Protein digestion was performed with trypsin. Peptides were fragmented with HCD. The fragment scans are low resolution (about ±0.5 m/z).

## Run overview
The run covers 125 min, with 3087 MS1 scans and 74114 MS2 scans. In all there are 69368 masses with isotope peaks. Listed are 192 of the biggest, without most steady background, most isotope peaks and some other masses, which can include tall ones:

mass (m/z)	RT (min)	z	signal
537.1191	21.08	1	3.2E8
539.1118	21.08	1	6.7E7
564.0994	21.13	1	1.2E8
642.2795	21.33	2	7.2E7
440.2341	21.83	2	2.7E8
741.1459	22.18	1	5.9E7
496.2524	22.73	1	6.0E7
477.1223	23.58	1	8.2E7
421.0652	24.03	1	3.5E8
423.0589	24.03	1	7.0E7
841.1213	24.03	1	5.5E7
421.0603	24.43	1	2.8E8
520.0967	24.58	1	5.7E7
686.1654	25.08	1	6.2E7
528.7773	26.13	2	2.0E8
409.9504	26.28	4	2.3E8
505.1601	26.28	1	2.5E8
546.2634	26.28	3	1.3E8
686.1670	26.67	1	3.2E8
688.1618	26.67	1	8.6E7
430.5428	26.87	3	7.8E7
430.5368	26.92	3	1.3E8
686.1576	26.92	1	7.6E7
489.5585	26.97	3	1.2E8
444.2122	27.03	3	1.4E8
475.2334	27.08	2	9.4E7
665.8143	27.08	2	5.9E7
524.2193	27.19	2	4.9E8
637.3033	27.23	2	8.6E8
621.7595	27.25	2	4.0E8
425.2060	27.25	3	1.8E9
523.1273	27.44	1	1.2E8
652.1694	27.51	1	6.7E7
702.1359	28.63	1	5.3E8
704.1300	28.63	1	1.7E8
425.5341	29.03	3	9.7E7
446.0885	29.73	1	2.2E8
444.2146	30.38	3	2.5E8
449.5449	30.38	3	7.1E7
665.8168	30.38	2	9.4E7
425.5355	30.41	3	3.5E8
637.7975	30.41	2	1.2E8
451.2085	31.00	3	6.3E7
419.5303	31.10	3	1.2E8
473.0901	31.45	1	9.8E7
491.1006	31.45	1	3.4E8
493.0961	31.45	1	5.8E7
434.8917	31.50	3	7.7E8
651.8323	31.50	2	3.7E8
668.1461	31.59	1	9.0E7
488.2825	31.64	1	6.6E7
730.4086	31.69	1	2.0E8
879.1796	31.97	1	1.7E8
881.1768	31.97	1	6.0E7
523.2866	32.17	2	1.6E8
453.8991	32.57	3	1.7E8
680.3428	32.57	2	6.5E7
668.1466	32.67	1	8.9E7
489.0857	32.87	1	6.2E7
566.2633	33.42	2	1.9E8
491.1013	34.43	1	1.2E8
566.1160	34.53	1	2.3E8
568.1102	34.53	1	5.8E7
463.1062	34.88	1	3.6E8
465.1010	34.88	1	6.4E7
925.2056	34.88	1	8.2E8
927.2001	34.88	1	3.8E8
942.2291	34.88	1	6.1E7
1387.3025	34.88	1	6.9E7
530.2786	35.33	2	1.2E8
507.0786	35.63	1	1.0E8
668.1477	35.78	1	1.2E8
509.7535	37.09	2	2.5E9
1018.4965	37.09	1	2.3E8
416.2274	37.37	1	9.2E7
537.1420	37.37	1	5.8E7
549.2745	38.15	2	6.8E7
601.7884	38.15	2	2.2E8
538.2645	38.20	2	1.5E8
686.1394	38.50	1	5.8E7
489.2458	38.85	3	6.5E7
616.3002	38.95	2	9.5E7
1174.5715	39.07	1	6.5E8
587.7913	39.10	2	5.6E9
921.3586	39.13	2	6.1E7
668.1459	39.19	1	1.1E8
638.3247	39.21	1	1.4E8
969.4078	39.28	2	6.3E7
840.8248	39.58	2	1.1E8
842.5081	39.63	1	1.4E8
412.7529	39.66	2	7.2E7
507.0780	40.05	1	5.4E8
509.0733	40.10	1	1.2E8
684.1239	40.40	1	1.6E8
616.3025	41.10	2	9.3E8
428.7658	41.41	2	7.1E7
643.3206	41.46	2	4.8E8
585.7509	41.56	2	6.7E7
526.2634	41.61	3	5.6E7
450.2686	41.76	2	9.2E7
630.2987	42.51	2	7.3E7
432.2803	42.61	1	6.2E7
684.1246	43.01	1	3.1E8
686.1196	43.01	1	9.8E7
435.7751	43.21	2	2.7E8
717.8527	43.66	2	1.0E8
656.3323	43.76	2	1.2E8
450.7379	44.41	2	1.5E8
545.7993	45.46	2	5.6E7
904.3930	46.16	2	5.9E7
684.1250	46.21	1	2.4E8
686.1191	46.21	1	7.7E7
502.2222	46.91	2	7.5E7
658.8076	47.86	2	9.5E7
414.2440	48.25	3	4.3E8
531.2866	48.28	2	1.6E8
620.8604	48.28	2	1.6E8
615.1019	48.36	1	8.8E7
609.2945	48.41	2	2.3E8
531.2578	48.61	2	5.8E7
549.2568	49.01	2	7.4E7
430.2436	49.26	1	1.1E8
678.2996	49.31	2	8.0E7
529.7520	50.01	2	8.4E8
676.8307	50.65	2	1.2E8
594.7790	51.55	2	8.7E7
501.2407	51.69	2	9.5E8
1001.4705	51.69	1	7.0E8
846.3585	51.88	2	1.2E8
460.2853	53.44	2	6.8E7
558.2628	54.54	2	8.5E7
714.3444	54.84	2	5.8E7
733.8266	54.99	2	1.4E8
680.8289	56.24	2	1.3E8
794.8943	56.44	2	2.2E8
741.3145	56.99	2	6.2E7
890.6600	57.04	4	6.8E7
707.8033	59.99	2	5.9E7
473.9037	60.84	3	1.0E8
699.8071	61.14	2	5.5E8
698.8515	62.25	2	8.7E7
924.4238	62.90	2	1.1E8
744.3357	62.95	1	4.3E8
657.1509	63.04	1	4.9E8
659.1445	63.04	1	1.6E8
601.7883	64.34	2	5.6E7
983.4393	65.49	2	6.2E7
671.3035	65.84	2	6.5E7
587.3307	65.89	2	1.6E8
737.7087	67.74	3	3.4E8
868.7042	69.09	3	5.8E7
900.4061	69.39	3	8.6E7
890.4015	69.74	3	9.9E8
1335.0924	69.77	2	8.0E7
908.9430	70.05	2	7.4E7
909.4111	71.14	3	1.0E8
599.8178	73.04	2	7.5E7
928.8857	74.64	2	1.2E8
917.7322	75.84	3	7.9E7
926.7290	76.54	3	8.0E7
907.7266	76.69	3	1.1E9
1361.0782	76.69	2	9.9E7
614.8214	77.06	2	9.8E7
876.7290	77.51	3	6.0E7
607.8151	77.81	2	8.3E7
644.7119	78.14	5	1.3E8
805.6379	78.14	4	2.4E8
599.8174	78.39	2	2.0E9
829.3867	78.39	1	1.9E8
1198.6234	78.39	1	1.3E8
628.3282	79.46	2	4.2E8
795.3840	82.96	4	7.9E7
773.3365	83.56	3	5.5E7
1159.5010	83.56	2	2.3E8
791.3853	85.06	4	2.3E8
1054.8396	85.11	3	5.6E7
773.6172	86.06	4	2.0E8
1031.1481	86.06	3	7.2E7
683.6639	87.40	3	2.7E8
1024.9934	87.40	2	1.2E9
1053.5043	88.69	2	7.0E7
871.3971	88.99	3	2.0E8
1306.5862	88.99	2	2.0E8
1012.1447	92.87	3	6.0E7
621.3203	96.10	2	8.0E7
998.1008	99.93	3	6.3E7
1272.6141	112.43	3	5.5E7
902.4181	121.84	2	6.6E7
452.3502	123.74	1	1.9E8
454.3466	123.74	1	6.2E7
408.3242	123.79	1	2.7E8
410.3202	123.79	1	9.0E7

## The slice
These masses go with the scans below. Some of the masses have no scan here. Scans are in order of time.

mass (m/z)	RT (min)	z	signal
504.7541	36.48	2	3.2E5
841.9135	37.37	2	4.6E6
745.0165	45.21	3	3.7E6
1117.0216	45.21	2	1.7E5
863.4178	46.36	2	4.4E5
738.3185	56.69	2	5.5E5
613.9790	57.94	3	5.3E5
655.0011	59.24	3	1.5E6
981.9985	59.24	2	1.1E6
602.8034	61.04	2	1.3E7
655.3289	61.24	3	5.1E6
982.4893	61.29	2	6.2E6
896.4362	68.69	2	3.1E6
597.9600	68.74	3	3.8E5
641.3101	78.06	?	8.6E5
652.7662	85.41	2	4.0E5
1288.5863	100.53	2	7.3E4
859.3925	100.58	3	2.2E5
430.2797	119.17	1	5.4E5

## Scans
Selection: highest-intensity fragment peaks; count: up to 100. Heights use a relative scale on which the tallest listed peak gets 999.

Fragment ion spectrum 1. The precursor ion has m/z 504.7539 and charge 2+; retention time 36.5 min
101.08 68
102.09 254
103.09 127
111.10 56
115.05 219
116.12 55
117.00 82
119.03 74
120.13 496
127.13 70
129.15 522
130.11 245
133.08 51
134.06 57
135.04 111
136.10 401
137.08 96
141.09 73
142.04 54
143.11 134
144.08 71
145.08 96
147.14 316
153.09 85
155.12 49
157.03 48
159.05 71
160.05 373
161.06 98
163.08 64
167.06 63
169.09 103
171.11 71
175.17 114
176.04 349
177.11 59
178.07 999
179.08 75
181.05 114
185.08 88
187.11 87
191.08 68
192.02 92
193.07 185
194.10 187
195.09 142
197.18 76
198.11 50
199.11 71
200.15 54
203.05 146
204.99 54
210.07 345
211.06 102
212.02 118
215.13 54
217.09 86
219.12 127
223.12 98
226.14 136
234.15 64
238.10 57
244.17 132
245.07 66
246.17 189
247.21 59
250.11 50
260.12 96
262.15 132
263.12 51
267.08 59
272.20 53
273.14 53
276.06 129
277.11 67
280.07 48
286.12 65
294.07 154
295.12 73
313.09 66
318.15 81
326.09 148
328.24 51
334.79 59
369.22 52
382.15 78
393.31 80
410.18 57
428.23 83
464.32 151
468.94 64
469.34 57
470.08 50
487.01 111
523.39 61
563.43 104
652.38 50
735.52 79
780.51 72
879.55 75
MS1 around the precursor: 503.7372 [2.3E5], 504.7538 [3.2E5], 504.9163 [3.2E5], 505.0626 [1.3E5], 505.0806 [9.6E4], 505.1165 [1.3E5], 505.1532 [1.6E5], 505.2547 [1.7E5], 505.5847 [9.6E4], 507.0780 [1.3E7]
Ranking:
#1 EGSGDVAFVK (prob. 0.90)
Fragment matches: 129.15: y1-18, 120.13: imm F, 147.14: y1, 102.09: a1, 246.17: y2 or a3, 464.32: y4, 563.43: y5, 169.09: b2-18, 187.11: b2, 428.23: b5-18, 393.31: y3, 735.52: y7, 879.55: y9, 159.05: a2, 313.09: b4-18

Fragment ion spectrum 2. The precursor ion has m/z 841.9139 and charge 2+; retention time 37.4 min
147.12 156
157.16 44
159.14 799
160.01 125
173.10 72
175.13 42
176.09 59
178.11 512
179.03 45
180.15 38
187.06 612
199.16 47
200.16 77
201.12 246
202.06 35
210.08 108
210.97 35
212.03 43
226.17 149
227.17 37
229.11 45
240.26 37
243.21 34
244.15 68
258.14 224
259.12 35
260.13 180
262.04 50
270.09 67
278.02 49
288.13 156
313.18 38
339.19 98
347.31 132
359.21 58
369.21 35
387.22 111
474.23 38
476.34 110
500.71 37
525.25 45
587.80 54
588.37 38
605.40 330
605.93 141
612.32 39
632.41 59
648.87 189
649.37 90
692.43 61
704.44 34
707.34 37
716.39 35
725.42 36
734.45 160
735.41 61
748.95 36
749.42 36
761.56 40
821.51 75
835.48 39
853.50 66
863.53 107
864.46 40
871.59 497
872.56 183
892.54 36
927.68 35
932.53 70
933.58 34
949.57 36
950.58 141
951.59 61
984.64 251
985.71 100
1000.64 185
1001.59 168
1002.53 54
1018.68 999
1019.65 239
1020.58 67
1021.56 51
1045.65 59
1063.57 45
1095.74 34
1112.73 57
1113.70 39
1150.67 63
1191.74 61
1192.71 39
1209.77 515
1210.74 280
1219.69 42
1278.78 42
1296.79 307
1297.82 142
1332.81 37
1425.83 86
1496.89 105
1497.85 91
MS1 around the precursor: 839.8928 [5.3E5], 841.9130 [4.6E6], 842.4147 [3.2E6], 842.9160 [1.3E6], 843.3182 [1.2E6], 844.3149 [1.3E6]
Ranking:
#1 SVAESPQLHEEESLK (prob. 0.99)
Fragment matches: 159.14: a2, 187.06: b2, 1209.77: y10, 871.59: y7, 605.40: y5, 1296.79: y11, 1210.74: y10 iso1, 984.64: y8, 258.14: b3, 648.87: y11(2+), 872.56: y7 iso1, 260.13: y2, 734.45: y6, 147.12: y1, 1297.82: y11 iso1, 347.31: y3, 387.22: b4, 476.34: y4, 1496.89: y13, 985.71: y8 iso1, 1497.85: y13 iso1, 1425.83: y12, 932.53: b9-17, 853.50: y7-18, 1191.74: y10-18, 735.41: y6 iso1, 359.21: a4, 1112.73: y9, 1278.78: y11-18, 1113.70: y9 iso1, 588.37: y5-17, 474.23: b5, 240.26: b3-18, 748.95: y13(2+), 949.57: b9, 369.21: b4-18, 716.39: y6-18, 243.21: y2-17, 933.58: b9-17 iso1

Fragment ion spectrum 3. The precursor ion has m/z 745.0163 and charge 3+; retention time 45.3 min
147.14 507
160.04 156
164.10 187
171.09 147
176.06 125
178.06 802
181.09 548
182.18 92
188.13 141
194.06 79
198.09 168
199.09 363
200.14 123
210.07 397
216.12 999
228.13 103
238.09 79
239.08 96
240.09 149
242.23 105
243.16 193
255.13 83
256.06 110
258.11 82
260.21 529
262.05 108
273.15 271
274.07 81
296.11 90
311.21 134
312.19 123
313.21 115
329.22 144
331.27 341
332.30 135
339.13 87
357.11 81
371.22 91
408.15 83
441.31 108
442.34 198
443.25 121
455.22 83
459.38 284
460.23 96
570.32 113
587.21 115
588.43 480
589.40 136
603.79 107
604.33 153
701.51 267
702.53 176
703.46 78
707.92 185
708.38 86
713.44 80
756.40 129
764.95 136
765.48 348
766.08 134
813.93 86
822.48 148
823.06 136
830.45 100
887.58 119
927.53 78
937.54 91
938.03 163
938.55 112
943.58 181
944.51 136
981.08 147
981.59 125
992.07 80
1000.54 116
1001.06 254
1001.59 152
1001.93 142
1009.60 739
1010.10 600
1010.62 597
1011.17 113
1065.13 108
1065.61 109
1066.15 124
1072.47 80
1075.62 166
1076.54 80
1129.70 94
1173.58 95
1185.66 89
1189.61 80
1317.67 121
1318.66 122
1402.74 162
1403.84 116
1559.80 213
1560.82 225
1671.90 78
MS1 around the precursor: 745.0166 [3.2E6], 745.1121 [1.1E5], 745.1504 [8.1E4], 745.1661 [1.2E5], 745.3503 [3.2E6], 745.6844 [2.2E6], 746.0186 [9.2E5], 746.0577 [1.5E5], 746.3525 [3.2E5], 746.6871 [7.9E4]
Ranking:
#1 SQGSTEDDRQGENQIEQALK (prob. 0.99)
Fragment matches: 216.12: b2, 1009.60: y18(2+), 260.21: y2, 147.14: y1, 588.43: y5, 199.09: b2-17, 331.27: y3, 459.38: y4, 273.15: b3, 701.51: y6, 442.34: y4-17, 243.16: y2-17, 943.58: y8, 198.09: b2-18, 822.48: y14(2+), 981.08: y17(2+), 188.13: a2, 944.51: y8 iso1, 764.95: y13(2+), 589.40: y5 iso1, 570.32: y5-18, 441.31: y4-18, 242.23: y2-18, 460.23: y4 iso1, 1129.70: y10, 937.54: y16(2+), 255.13: b3-18, 1072.47: y9

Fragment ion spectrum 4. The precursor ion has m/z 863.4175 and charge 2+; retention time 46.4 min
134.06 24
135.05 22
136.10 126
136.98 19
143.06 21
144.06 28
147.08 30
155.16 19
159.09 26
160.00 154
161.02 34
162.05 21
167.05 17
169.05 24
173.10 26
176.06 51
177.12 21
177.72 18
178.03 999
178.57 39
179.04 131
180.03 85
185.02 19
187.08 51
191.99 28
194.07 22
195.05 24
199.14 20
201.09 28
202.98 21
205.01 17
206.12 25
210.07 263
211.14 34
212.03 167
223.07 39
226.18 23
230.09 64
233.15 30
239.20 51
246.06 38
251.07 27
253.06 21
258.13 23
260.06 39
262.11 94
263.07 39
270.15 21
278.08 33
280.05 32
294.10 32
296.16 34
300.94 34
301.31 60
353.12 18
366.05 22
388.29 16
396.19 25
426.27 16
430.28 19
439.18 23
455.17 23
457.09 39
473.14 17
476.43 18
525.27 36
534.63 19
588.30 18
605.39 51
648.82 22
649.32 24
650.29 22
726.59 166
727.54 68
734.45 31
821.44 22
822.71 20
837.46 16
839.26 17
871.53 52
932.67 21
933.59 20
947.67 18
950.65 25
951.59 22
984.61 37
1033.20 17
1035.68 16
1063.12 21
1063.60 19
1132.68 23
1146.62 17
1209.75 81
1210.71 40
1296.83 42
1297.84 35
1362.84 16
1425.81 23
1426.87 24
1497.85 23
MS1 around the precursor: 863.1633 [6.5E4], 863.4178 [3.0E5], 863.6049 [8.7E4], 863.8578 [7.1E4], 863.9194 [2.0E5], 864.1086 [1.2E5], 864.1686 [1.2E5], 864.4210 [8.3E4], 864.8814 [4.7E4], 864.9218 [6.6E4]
Ranking:
#1 (+43.01)-SVAESPQLHEEESLK (prob. 0.40)
Fragment matches: 212.03: b2-18, 1209.75: y10, 230.09: b2, 301.31: b3, 871.53: y7, 605.39: y5, 1296.83: y11, 1210.71: y10 iso1, 984.61: y8, 1297.84: y11 iso1, 734.45: y6, 147.08: y1, 1426.87: y12 iso1, 1425.81: y12

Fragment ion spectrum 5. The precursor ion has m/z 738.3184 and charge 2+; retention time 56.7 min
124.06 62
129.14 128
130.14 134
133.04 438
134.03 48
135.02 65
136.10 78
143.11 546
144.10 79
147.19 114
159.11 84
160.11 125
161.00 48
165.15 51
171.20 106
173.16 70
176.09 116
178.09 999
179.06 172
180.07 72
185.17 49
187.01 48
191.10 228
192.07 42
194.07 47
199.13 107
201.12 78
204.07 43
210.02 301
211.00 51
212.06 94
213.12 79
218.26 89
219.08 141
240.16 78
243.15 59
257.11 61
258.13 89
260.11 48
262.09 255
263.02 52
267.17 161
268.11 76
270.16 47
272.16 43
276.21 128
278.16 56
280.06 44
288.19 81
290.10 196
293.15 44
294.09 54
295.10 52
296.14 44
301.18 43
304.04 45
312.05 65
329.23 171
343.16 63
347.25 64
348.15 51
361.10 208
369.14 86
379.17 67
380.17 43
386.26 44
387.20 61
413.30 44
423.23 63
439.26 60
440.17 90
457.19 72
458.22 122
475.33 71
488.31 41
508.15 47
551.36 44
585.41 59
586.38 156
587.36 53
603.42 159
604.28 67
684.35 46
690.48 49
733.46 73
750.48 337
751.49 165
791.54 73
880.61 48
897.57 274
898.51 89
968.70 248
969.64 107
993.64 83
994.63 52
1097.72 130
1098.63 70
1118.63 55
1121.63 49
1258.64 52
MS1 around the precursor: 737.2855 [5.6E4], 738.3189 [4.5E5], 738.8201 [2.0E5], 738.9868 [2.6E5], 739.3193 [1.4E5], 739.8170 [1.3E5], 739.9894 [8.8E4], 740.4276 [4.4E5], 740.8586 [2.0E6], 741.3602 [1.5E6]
Ranking:
#1 SMC(+57.02)EAFFQQEAK (prob. 0.99)
Fragment matches: 750.48: y6, 897.57: y7, 968.70: y8, 191.10: a2, 361.10: b3-18, 329.23: y3-18, 751.49: y6 iso1, 603.42: y5, 586.38: y5-17, 219.08: b2, 130.14: y1-17, 1097.72: y9, 129.14: y1-18, 458.22: y4-17, 147.19: y1, 969.64: y8 iso1, 898.51: y7 iso1, 218.26: y2, 733.46: y6-17, 475.33: y4, 1098.63: y9 iso1, 379.17: b3, 604.28: y5 iso1, 347.25: y3, 585.41: y5-18, 587.36: y5-17 iso1, 1258.64: b10, 880.61: y7-17, 508.15: b4, 551.36: a5

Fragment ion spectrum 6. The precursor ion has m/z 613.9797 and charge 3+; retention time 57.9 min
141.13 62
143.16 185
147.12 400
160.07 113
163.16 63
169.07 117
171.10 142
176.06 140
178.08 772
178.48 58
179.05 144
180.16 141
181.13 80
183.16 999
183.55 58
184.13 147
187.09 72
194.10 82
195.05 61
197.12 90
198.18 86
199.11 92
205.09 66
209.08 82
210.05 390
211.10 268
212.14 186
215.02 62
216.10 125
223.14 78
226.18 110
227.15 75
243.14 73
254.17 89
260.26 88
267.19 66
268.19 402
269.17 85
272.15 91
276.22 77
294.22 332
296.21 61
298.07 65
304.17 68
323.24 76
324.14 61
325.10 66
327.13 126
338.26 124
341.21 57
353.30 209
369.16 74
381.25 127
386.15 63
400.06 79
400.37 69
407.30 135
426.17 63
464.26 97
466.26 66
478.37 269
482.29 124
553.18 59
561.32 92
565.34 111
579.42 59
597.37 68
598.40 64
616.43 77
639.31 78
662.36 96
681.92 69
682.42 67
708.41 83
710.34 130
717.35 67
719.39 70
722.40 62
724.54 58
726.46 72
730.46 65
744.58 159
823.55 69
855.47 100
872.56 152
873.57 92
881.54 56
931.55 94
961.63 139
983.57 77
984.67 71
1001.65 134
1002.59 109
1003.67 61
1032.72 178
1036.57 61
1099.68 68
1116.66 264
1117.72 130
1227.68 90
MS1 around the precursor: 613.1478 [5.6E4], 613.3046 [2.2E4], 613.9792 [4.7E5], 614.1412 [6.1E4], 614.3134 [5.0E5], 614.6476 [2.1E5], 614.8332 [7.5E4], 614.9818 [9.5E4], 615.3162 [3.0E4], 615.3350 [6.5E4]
Ranking:
#1 PLGLTNQDEQEHALFK (prob. 0.99)
Fragment matches: 183.16: a2, 268.19: b3, 147.12: y1, 294.22: y2, 478.37: y4, 1116.66: y9, 353.30: a4, 744.58: y6, 872.56: y7, 407.30: y3, 1001.65: y8, 1117.72: y9 iso1, 381.25: b4, 482.29: b5, 855.47: y7-17, 464.26: b5-18, 873.57: y7 iso1, 708.41: b13-18(2+), 276.22: y2-18, 983.57: y8-18, 726.46: y6-18, 681.92: b12(2+), 597.37: y5-18, 717.35: b13(2+), 730.46: y12(2+), 579.42: b6-17, 724.54: b7

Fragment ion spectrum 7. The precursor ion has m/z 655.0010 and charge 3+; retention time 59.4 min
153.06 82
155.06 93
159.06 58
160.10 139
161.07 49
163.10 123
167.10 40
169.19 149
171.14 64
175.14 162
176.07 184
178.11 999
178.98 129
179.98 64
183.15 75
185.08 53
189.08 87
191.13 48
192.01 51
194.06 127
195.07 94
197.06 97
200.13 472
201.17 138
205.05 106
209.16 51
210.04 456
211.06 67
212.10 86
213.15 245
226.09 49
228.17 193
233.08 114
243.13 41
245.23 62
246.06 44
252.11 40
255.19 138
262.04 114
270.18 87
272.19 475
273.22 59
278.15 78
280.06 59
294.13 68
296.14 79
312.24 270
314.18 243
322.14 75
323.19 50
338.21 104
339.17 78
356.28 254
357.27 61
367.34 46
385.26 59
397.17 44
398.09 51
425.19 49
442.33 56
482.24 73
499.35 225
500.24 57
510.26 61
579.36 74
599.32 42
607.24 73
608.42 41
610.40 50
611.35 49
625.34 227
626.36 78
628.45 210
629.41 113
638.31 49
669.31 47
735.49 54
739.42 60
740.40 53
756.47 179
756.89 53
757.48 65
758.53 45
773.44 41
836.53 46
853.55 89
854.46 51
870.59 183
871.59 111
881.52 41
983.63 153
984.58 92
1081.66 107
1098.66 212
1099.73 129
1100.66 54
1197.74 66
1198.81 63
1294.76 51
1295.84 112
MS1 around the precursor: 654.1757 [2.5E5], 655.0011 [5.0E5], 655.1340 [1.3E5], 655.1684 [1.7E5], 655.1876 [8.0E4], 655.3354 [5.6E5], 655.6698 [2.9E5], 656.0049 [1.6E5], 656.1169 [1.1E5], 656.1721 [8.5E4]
Ranking:
#1 NLQPDTPVDINQENIPR (prob. 0.99)
Fragment matches: 272.19: y2, 200.13: a2, 356.28: b3, 499.35: y4, 1098.66: y9, 628.45: y5, 228.17: b2, 870.59: y7, 756.47: y6, 175.14: y1, 983.63: y8, 255.19: y2-17, 1099.73: y9 iso1, 629.41: y5 iso1, 871.59: y7 iso1, 338.21: b3-18, 984.58: y8 iso1, 853.55: y7-17, 1197.74: y10, 1198.81: y10 iso1, 357.27: b3 iso1, 739.42: y6-17, 385.26: y3, 500.24: y4 iso1, 854.46: y7-17 iso1, 1294.76: y11, 610.40: y5-18, 669.31: b6, 367.34: y3-18, 599.32: y10(2+)

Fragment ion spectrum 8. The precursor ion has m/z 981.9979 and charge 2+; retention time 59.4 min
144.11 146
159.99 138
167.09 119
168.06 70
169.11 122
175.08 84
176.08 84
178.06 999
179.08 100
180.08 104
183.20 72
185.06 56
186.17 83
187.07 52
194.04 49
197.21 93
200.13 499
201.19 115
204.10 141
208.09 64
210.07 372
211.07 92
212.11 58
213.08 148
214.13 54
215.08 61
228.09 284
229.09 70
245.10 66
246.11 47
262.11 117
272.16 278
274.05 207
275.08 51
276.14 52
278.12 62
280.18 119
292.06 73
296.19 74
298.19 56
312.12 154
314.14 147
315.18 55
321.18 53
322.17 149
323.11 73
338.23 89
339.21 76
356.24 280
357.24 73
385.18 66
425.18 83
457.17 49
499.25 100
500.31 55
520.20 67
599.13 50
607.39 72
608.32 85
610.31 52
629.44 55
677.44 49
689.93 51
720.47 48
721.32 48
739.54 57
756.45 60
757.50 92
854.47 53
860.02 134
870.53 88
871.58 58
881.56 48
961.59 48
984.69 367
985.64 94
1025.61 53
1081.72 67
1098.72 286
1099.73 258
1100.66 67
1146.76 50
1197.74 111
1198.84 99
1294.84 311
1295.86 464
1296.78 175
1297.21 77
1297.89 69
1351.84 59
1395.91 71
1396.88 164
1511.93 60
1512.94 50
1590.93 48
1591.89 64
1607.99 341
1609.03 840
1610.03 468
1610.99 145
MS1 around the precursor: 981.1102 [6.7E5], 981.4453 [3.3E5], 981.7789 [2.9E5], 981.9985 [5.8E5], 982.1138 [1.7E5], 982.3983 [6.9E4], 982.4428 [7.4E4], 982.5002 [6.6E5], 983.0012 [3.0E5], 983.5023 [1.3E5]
Same neutral mass as scan 7, at another charge and at about the same time. Shared peaks include that scan's y2, y3, y4, y6, y7, y9, y10 and y11.
Ranking:
#1 NLQPDTPVDINQENIPR (prob. 0.99)
Fragment matches: 200.13: a2, 210.07: b2-18, 1607.99: y14, 1294.84: y11, 1098.72: y9, 228.09: b2, 356.24: b3, 272.16: y2, 1197.74: y10, 499.25: y4, 1198.84: y10 iso1, 338.23: b3-18, 870.53: y7, 175.08: y1, 357.24: b3 iso1, 1395.91: y12, 1081.72: y9-17, 385.18: y3, 756.45: y6, 871.58: y7 iso1, 739.54: y6-17, 1590.93: y14-17

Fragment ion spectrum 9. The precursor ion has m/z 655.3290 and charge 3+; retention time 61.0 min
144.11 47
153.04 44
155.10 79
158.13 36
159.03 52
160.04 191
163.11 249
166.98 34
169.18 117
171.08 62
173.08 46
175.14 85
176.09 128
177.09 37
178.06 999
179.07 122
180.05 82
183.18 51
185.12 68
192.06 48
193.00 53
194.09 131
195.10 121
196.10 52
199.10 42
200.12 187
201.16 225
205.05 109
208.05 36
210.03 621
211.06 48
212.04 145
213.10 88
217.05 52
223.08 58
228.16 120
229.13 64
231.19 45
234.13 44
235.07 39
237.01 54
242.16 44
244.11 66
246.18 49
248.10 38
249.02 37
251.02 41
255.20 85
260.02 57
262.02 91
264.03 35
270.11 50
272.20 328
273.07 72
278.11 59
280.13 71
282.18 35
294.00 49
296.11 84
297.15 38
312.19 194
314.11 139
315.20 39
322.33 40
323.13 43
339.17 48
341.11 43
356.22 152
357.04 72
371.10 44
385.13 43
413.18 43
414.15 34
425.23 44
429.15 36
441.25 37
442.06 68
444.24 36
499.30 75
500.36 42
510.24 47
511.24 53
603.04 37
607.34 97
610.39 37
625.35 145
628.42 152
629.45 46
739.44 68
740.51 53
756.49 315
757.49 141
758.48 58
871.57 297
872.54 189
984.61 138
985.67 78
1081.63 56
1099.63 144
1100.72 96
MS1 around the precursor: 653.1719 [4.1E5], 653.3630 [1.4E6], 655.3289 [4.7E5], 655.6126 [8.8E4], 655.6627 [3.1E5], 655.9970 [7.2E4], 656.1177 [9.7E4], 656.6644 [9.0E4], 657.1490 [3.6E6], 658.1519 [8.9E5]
Ranking:
#1 NLQPDTPVDIN(+0.98)QENIPR (prob. 0.40)
#2 NLQPDTPVDINQEN(+0.98)IPR (prob. 0.30)
#3 NLQPDTPVDINQ(+0.98)ENIPR (prob. 0.25)
Same sequence; the site is what is uncertain.
Fragment matches for the first candidate: 272.20: y2, 756.49: y6, 871.57: y7, 872.54: y7 iso1, 200.12: a2, 628.42: y5, 356.22: b3, 1099.63: y9, 757.49: y6 iso1, 984.61: y8, 228.16: b2, 1100.72: y9 iso1, 255.20: y2-17, 175.14: y1, 985.67: y8 iso1, 499.30: y4, 739.44: y6-17, 629.45: y5 iso1, 610.39: y5-18, 158.13: y1-17

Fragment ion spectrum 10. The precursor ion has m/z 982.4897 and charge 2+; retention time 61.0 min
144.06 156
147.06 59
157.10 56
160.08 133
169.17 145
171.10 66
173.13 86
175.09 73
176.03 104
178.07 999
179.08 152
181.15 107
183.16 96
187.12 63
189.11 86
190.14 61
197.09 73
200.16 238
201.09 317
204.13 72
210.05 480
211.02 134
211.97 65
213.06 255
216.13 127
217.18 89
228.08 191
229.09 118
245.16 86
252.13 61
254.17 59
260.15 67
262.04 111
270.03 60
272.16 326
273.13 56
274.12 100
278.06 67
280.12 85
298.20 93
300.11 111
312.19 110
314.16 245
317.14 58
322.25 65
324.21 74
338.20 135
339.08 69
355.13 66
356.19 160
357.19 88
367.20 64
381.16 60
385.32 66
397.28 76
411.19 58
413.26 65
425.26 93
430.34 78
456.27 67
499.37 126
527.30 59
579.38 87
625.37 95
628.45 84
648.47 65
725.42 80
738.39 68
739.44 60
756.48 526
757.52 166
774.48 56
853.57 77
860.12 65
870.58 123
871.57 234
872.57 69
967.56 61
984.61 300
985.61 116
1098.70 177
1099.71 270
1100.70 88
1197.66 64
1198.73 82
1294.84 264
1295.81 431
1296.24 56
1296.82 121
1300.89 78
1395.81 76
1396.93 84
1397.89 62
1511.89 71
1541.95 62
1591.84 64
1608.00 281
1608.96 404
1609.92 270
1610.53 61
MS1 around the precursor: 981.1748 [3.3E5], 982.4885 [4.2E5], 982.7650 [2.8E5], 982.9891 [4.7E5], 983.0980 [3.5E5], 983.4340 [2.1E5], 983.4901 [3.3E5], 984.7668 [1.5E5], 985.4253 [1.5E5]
Against scan 8, the neutral mass is about 0.98 Da heavier. Shared peaks include scan 8's b2, b3, y1, y2, y3, y4 and y6.
Ranking:
#1 NLQPDTPVDIN(+0.98)QENIPR (prob. 0.95)
Fragment matches: 756.48: y6, 210.05: b2-18, 1295.81: y11, 1608.96: y14, 272.16: y2, 984.61: y8, 1099.71: y9, 1609.92: y14 iso1, 200.16: a2, 871.57: y7, 228.08: b2, 757.52: y6 iso1, 356.19: b3, 338.20: b3-18, 499.37: y4, 985.61: y8 iso1, 425.26: a4, 1100.70: y9 iso1, 1396.93: y12, 628.45: y5, 1198.73: y10, 853.57: y7-18, 175.09: y1, 1511.89: y13, 872.57: y7 iso1, 385.32: y3, 648.47: y11(2+), 367.20: y3-18, 1591.84: y14-17, 1397.89: y12 iso1, 967.56: y8-17, 254.17: y2-18, 157.10: y1-18

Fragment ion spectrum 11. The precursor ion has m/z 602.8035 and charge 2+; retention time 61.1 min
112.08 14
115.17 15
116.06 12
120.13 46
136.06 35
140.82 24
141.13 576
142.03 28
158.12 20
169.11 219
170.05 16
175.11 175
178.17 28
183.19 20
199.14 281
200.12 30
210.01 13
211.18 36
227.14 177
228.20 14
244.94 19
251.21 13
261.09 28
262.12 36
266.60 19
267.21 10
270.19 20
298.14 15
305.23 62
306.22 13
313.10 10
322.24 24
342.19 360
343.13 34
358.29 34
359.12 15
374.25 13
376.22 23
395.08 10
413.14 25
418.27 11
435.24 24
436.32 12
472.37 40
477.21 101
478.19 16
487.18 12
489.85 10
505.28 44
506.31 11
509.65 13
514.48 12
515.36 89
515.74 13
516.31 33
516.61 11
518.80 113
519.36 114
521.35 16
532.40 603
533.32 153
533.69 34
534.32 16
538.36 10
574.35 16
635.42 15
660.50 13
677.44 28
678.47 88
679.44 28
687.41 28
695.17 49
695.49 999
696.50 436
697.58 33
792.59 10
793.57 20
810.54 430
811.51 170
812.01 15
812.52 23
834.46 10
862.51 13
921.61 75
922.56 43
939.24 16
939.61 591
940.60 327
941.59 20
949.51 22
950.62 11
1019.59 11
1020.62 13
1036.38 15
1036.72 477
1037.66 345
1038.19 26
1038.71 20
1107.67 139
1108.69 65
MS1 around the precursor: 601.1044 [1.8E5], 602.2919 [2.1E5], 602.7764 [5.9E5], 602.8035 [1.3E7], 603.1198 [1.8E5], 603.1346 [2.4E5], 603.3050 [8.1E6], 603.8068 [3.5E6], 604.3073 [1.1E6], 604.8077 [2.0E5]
Ranking:
#1 PAPEDYPLFR (prob. 0.99)
Fragment matches: 695.49: y5, 532.40: y4, 939.61: y7, 141.13: a2, 1036.72: y8, 696.50: y5 iso1, 810.54: y6, 1037.66: y8 iso1, 940.60: y7 iso1, 169.11: b2, 175.11: y1, 811.51: y6 iso1, 533.32: y4 iso1, 1107.67: y9, 518.80: y8(2+), 515.36: y4-17, 678.47: y5-17, 921.61: y7-18, 1108.69: y9 iso1, 305.23: y2-17, 120.13: imm F, 136.06: imm Y, 677.44: y5-18, 679.44: y5-17 iso1, 322.24: y2, 435.24: y3, 158.12: y1-17

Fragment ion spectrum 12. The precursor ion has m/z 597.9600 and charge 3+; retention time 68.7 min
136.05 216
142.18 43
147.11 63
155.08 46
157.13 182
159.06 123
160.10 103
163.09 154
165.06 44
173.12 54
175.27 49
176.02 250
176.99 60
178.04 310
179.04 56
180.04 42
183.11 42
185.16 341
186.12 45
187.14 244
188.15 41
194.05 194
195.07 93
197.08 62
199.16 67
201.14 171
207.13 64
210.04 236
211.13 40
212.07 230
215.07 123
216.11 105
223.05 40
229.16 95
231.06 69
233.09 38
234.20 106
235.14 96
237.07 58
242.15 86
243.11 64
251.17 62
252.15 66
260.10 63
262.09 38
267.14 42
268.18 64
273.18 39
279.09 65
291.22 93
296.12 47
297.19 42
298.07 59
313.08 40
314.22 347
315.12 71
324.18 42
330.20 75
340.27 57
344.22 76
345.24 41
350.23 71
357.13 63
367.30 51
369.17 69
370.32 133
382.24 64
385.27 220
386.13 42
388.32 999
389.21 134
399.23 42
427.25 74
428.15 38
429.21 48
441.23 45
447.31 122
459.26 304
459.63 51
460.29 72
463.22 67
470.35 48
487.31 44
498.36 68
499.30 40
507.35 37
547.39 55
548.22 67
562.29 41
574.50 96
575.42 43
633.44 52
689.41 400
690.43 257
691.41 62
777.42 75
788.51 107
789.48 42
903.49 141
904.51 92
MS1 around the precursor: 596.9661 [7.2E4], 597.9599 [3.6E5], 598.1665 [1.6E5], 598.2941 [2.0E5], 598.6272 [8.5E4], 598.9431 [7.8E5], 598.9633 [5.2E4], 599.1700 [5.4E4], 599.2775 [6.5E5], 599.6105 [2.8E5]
Ranking:
#1 LAELAYDLDVDDAPGSK (prob. 0.99)
Fragment matches: 388.32: y4, 689.41: y7, 314.22: b3, 185.16: b2, 459.26: y5, 136.05: imm Y, 157.13: a2, 903.49: y9, 389.21: y4 iso1, 370.32: y4-18, 788.51: y8, 234.20: y2, 291.22: y3, 904.51: y9 iso1, 427.25: b4, 498.36: b5, 147.11: y1, 789.48: y8 iso1, 273.18: y3-18

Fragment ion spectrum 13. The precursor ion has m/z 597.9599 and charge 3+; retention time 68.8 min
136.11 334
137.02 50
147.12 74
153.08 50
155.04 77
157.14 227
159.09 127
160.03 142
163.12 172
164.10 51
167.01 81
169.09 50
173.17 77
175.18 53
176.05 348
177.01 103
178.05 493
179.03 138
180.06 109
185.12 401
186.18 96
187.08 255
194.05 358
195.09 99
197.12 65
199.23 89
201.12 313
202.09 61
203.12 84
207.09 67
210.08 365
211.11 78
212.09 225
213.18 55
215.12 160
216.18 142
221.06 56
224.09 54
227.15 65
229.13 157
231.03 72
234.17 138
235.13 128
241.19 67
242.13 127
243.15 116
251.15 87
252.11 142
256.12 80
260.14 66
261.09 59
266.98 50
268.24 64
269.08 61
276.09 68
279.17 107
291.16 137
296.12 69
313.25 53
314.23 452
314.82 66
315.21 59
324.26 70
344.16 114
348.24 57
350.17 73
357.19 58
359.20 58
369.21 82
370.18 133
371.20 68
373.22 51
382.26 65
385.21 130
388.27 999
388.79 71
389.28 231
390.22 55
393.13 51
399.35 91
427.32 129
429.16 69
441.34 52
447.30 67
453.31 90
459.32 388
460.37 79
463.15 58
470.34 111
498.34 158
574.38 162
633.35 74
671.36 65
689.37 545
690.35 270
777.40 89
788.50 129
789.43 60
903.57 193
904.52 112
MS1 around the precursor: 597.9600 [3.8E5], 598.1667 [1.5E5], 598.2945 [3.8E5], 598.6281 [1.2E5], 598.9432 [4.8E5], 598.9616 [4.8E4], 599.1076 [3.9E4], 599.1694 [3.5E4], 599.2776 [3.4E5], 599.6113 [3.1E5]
The same precursor as scan 12 and at about the same time. The peaks in common include scan 12's y1, y2, y3, y4, y5, y7, y8 and y9.
Ranking:
#1 LAELAYDLDVDDAPGSK (prob. 0.99)
Fragment matches: 388.27: y4, 689.37: y7, 314.23: b3, 185.12: b2, 459.32: y5, 136.11: imm Y, 690.35: y7 iso1, 157.14: a2, 903.57: y9, 574.38: y6, 498.34: b5, 234.17: y2, 291.16: y3, 788.50: y8, 427.32: b4, 904.52: y9 iso1, 470.34: a5, 399.35: a4, 460.37: y5 iso1, 147.12: y1, 671.36: y7-18, 789.43: y8 iso1, 441.34: y5-18

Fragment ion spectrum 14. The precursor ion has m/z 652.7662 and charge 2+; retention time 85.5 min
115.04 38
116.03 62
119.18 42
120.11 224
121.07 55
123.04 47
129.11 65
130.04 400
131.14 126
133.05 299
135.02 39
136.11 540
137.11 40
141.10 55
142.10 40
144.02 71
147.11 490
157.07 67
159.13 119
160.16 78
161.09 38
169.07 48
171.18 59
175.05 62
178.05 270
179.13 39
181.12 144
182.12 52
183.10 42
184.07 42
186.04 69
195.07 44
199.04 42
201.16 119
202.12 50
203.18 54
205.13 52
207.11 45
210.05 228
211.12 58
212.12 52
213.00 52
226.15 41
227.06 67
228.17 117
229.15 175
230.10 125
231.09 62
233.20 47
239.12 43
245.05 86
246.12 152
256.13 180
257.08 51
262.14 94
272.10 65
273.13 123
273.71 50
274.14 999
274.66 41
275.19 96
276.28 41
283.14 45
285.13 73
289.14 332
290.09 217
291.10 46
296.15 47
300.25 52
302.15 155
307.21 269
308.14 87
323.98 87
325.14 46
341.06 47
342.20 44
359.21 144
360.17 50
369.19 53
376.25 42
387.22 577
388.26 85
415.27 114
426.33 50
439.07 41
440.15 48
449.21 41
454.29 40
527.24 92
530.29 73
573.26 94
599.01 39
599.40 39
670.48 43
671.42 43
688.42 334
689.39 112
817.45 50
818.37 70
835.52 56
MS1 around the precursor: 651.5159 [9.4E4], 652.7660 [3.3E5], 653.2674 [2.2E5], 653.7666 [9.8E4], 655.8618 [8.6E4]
Ranking:
#1 (+57.02)-TDIWDFYC(+57.02)Q (prob. 0.75)
Fragment matches: 274.14: b2, 387.22: b3, 136.11: imm Y, 147.11: y1, 688.42: b5, 289.14: y2-18, 307.21: y2, 120.11: imm F, 256.13: b2-18, 246.12: a2, 359.21: a3, 689.39: b5 iso1, 573.26: b4, 388.26: b3 iso1, 129.11: y1-18, 369.19: b3-18, 817.45: b6-18

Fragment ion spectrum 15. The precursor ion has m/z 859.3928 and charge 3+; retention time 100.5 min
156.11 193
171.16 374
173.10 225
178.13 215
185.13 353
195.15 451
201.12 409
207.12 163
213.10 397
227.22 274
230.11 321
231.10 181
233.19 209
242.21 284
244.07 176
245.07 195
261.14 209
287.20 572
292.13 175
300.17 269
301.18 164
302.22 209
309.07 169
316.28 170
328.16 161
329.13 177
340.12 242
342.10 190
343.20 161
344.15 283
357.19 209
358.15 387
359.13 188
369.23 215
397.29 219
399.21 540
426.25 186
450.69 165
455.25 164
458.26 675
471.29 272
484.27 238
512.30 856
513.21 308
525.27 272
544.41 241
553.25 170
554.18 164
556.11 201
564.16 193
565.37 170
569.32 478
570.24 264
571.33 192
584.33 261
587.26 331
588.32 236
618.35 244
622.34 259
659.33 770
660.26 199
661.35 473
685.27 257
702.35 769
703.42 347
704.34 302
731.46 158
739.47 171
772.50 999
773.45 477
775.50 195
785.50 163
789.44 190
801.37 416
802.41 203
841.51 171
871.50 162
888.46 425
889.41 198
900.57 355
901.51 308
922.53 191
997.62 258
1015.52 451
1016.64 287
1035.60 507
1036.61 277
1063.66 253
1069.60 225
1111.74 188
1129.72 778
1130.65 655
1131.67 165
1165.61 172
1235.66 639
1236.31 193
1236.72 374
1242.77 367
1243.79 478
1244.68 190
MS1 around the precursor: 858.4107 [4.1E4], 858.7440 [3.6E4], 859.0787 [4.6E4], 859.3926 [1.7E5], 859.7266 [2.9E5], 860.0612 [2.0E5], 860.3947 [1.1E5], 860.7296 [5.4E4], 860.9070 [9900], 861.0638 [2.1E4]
Ranking:
#1 DPEGLFLQDNIVAEFSVDENGHM (prob. 0.99)
Fragment matches: 772.50: b7, 512.30: b5, 1129.72: b10, 659.33: b6, 702.35: y6, 458.26: y4, 1130.65: b10 iso1, 1235.66: y11, 287.20: y2, 399.21: b4, 1035.60: y9, 773.45: b7 iso1, 1015.52: b9, 195.15: b2-18, 888.46: y8, 801.37: y7, 213.10: b2, 1242.77: b11, 900.57: b8, 185.13: a2, 703.42: y6 iso1, 587.26: y5, 513.21: b5 iso1, 1016.64: b9 iso1, 344.15: y3, 1036.61: y9 iso1, 685.27: y6-17, 618.35: y11(2+), 484.27: a5, 802.41: y7 iso1, 660.26: b6 iso1, 889.41: y8 iso1

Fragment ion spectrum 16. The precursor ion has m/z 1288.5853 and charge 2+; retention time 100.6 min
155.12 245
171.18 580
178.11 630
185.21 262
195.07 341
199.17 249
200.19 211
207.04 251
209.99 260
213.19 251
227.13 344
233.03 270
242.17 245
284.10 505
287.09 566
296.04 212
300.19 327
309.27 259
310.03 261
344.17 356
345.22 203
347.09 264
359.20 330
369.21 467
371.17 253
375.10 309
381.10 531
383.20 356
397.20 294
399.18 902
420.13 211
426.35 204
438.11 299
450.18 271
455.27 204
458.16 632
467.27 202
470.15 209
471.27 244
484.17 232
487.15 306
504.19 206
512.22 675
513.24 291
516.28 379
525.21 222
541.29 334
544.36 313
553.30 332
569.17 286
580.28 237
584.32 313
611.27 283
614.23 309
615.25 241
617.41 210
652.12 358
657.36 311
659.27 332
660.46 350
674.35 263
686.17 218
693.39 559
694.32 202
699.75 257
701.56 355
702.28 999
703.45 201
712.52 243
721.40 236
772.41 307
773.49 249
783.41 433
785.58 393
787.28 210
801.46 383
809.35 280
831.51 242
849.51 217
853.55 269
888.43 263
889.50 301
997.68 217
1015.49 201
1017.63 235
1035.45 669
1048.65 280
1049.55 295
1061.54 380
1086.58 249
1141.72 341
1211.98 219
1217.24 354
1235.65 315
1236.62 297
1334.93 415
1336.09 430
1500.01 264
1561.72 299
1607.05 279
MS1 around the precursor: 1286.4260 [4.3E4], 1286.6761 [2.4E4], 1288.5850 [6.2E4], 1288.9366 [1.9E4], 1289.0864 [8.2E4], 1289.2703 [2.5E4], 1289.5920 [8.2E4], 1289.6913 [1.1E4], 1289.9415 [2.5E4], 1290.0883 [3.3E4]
The same neutral mass as scan 15, at another charge and at about the same time. Recurring here: scan 15's y2, y3, y4, y6, y7, y8, y9 and y11.
Ranking:
#1 DPEGLFLQDNIVAEFSVDENGHM (prob. 0.99)
Fragment matches: 702.28: y6, 399.18: b4, 512.22: b5, 1035.45: y9, 458.16: y4, 287.09: y2, 381.10: b4-18, 801.46: y7, 344.17: y3, 195.07: b2-18, 659.27: b6, 1235.65: y11, 772.41: b7, 1561.72: y14, 1236.62: y11 iso1, 513.24: b5 iso1, 888.43: y8, 185.21: a2, 371.17: a4, 213.19: b2, 703.45: y6 iso1, 1015.49: b9

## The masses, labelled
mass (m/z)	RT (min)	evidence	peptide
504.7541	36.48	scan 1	EGSGDVAFVK
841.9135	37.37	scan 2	SVAESPQLHEEESLK
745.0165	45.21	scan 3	SQGSTEDDRQGENQIEQALK
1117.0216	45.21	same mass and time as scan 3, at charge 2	SQGSTEDDRQGENQIEQALK
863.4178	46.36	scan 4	(+43.01)-SVAESPQLHEEESLK (only a guess)
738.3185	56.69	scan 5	SMC(+57.02)EAFFQQEAK
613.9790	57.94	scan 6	PLGLTNQDEQEHALFK
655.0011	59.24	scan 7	NLQPDTPVDINQENIPR
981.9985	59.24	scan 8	NLQPDTPVDINQENIPR
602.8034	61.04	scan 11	PAPEDYPLFR
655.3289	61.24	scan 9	NLQPDTPVDIN(+0.98)QENIPR (site uncertain)
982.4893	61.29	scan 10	NLQPDTPVDIN(+0.98)QENIPR
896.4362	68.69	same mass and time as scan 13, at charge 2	LAELAYDLDVDDAPGSK
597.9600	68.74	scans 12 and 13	LAELAYDLDVDDAPGSK
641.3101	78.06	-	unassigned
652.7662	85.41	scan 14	(+57.02)-TDIWDFYC(+57.02)Q (uncertain)
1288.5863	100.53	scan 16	DPEGLFLQDNIVAEFSVDENGHM
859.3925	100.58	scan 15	DPEGLFLQDNIVAEFSVDENGHM
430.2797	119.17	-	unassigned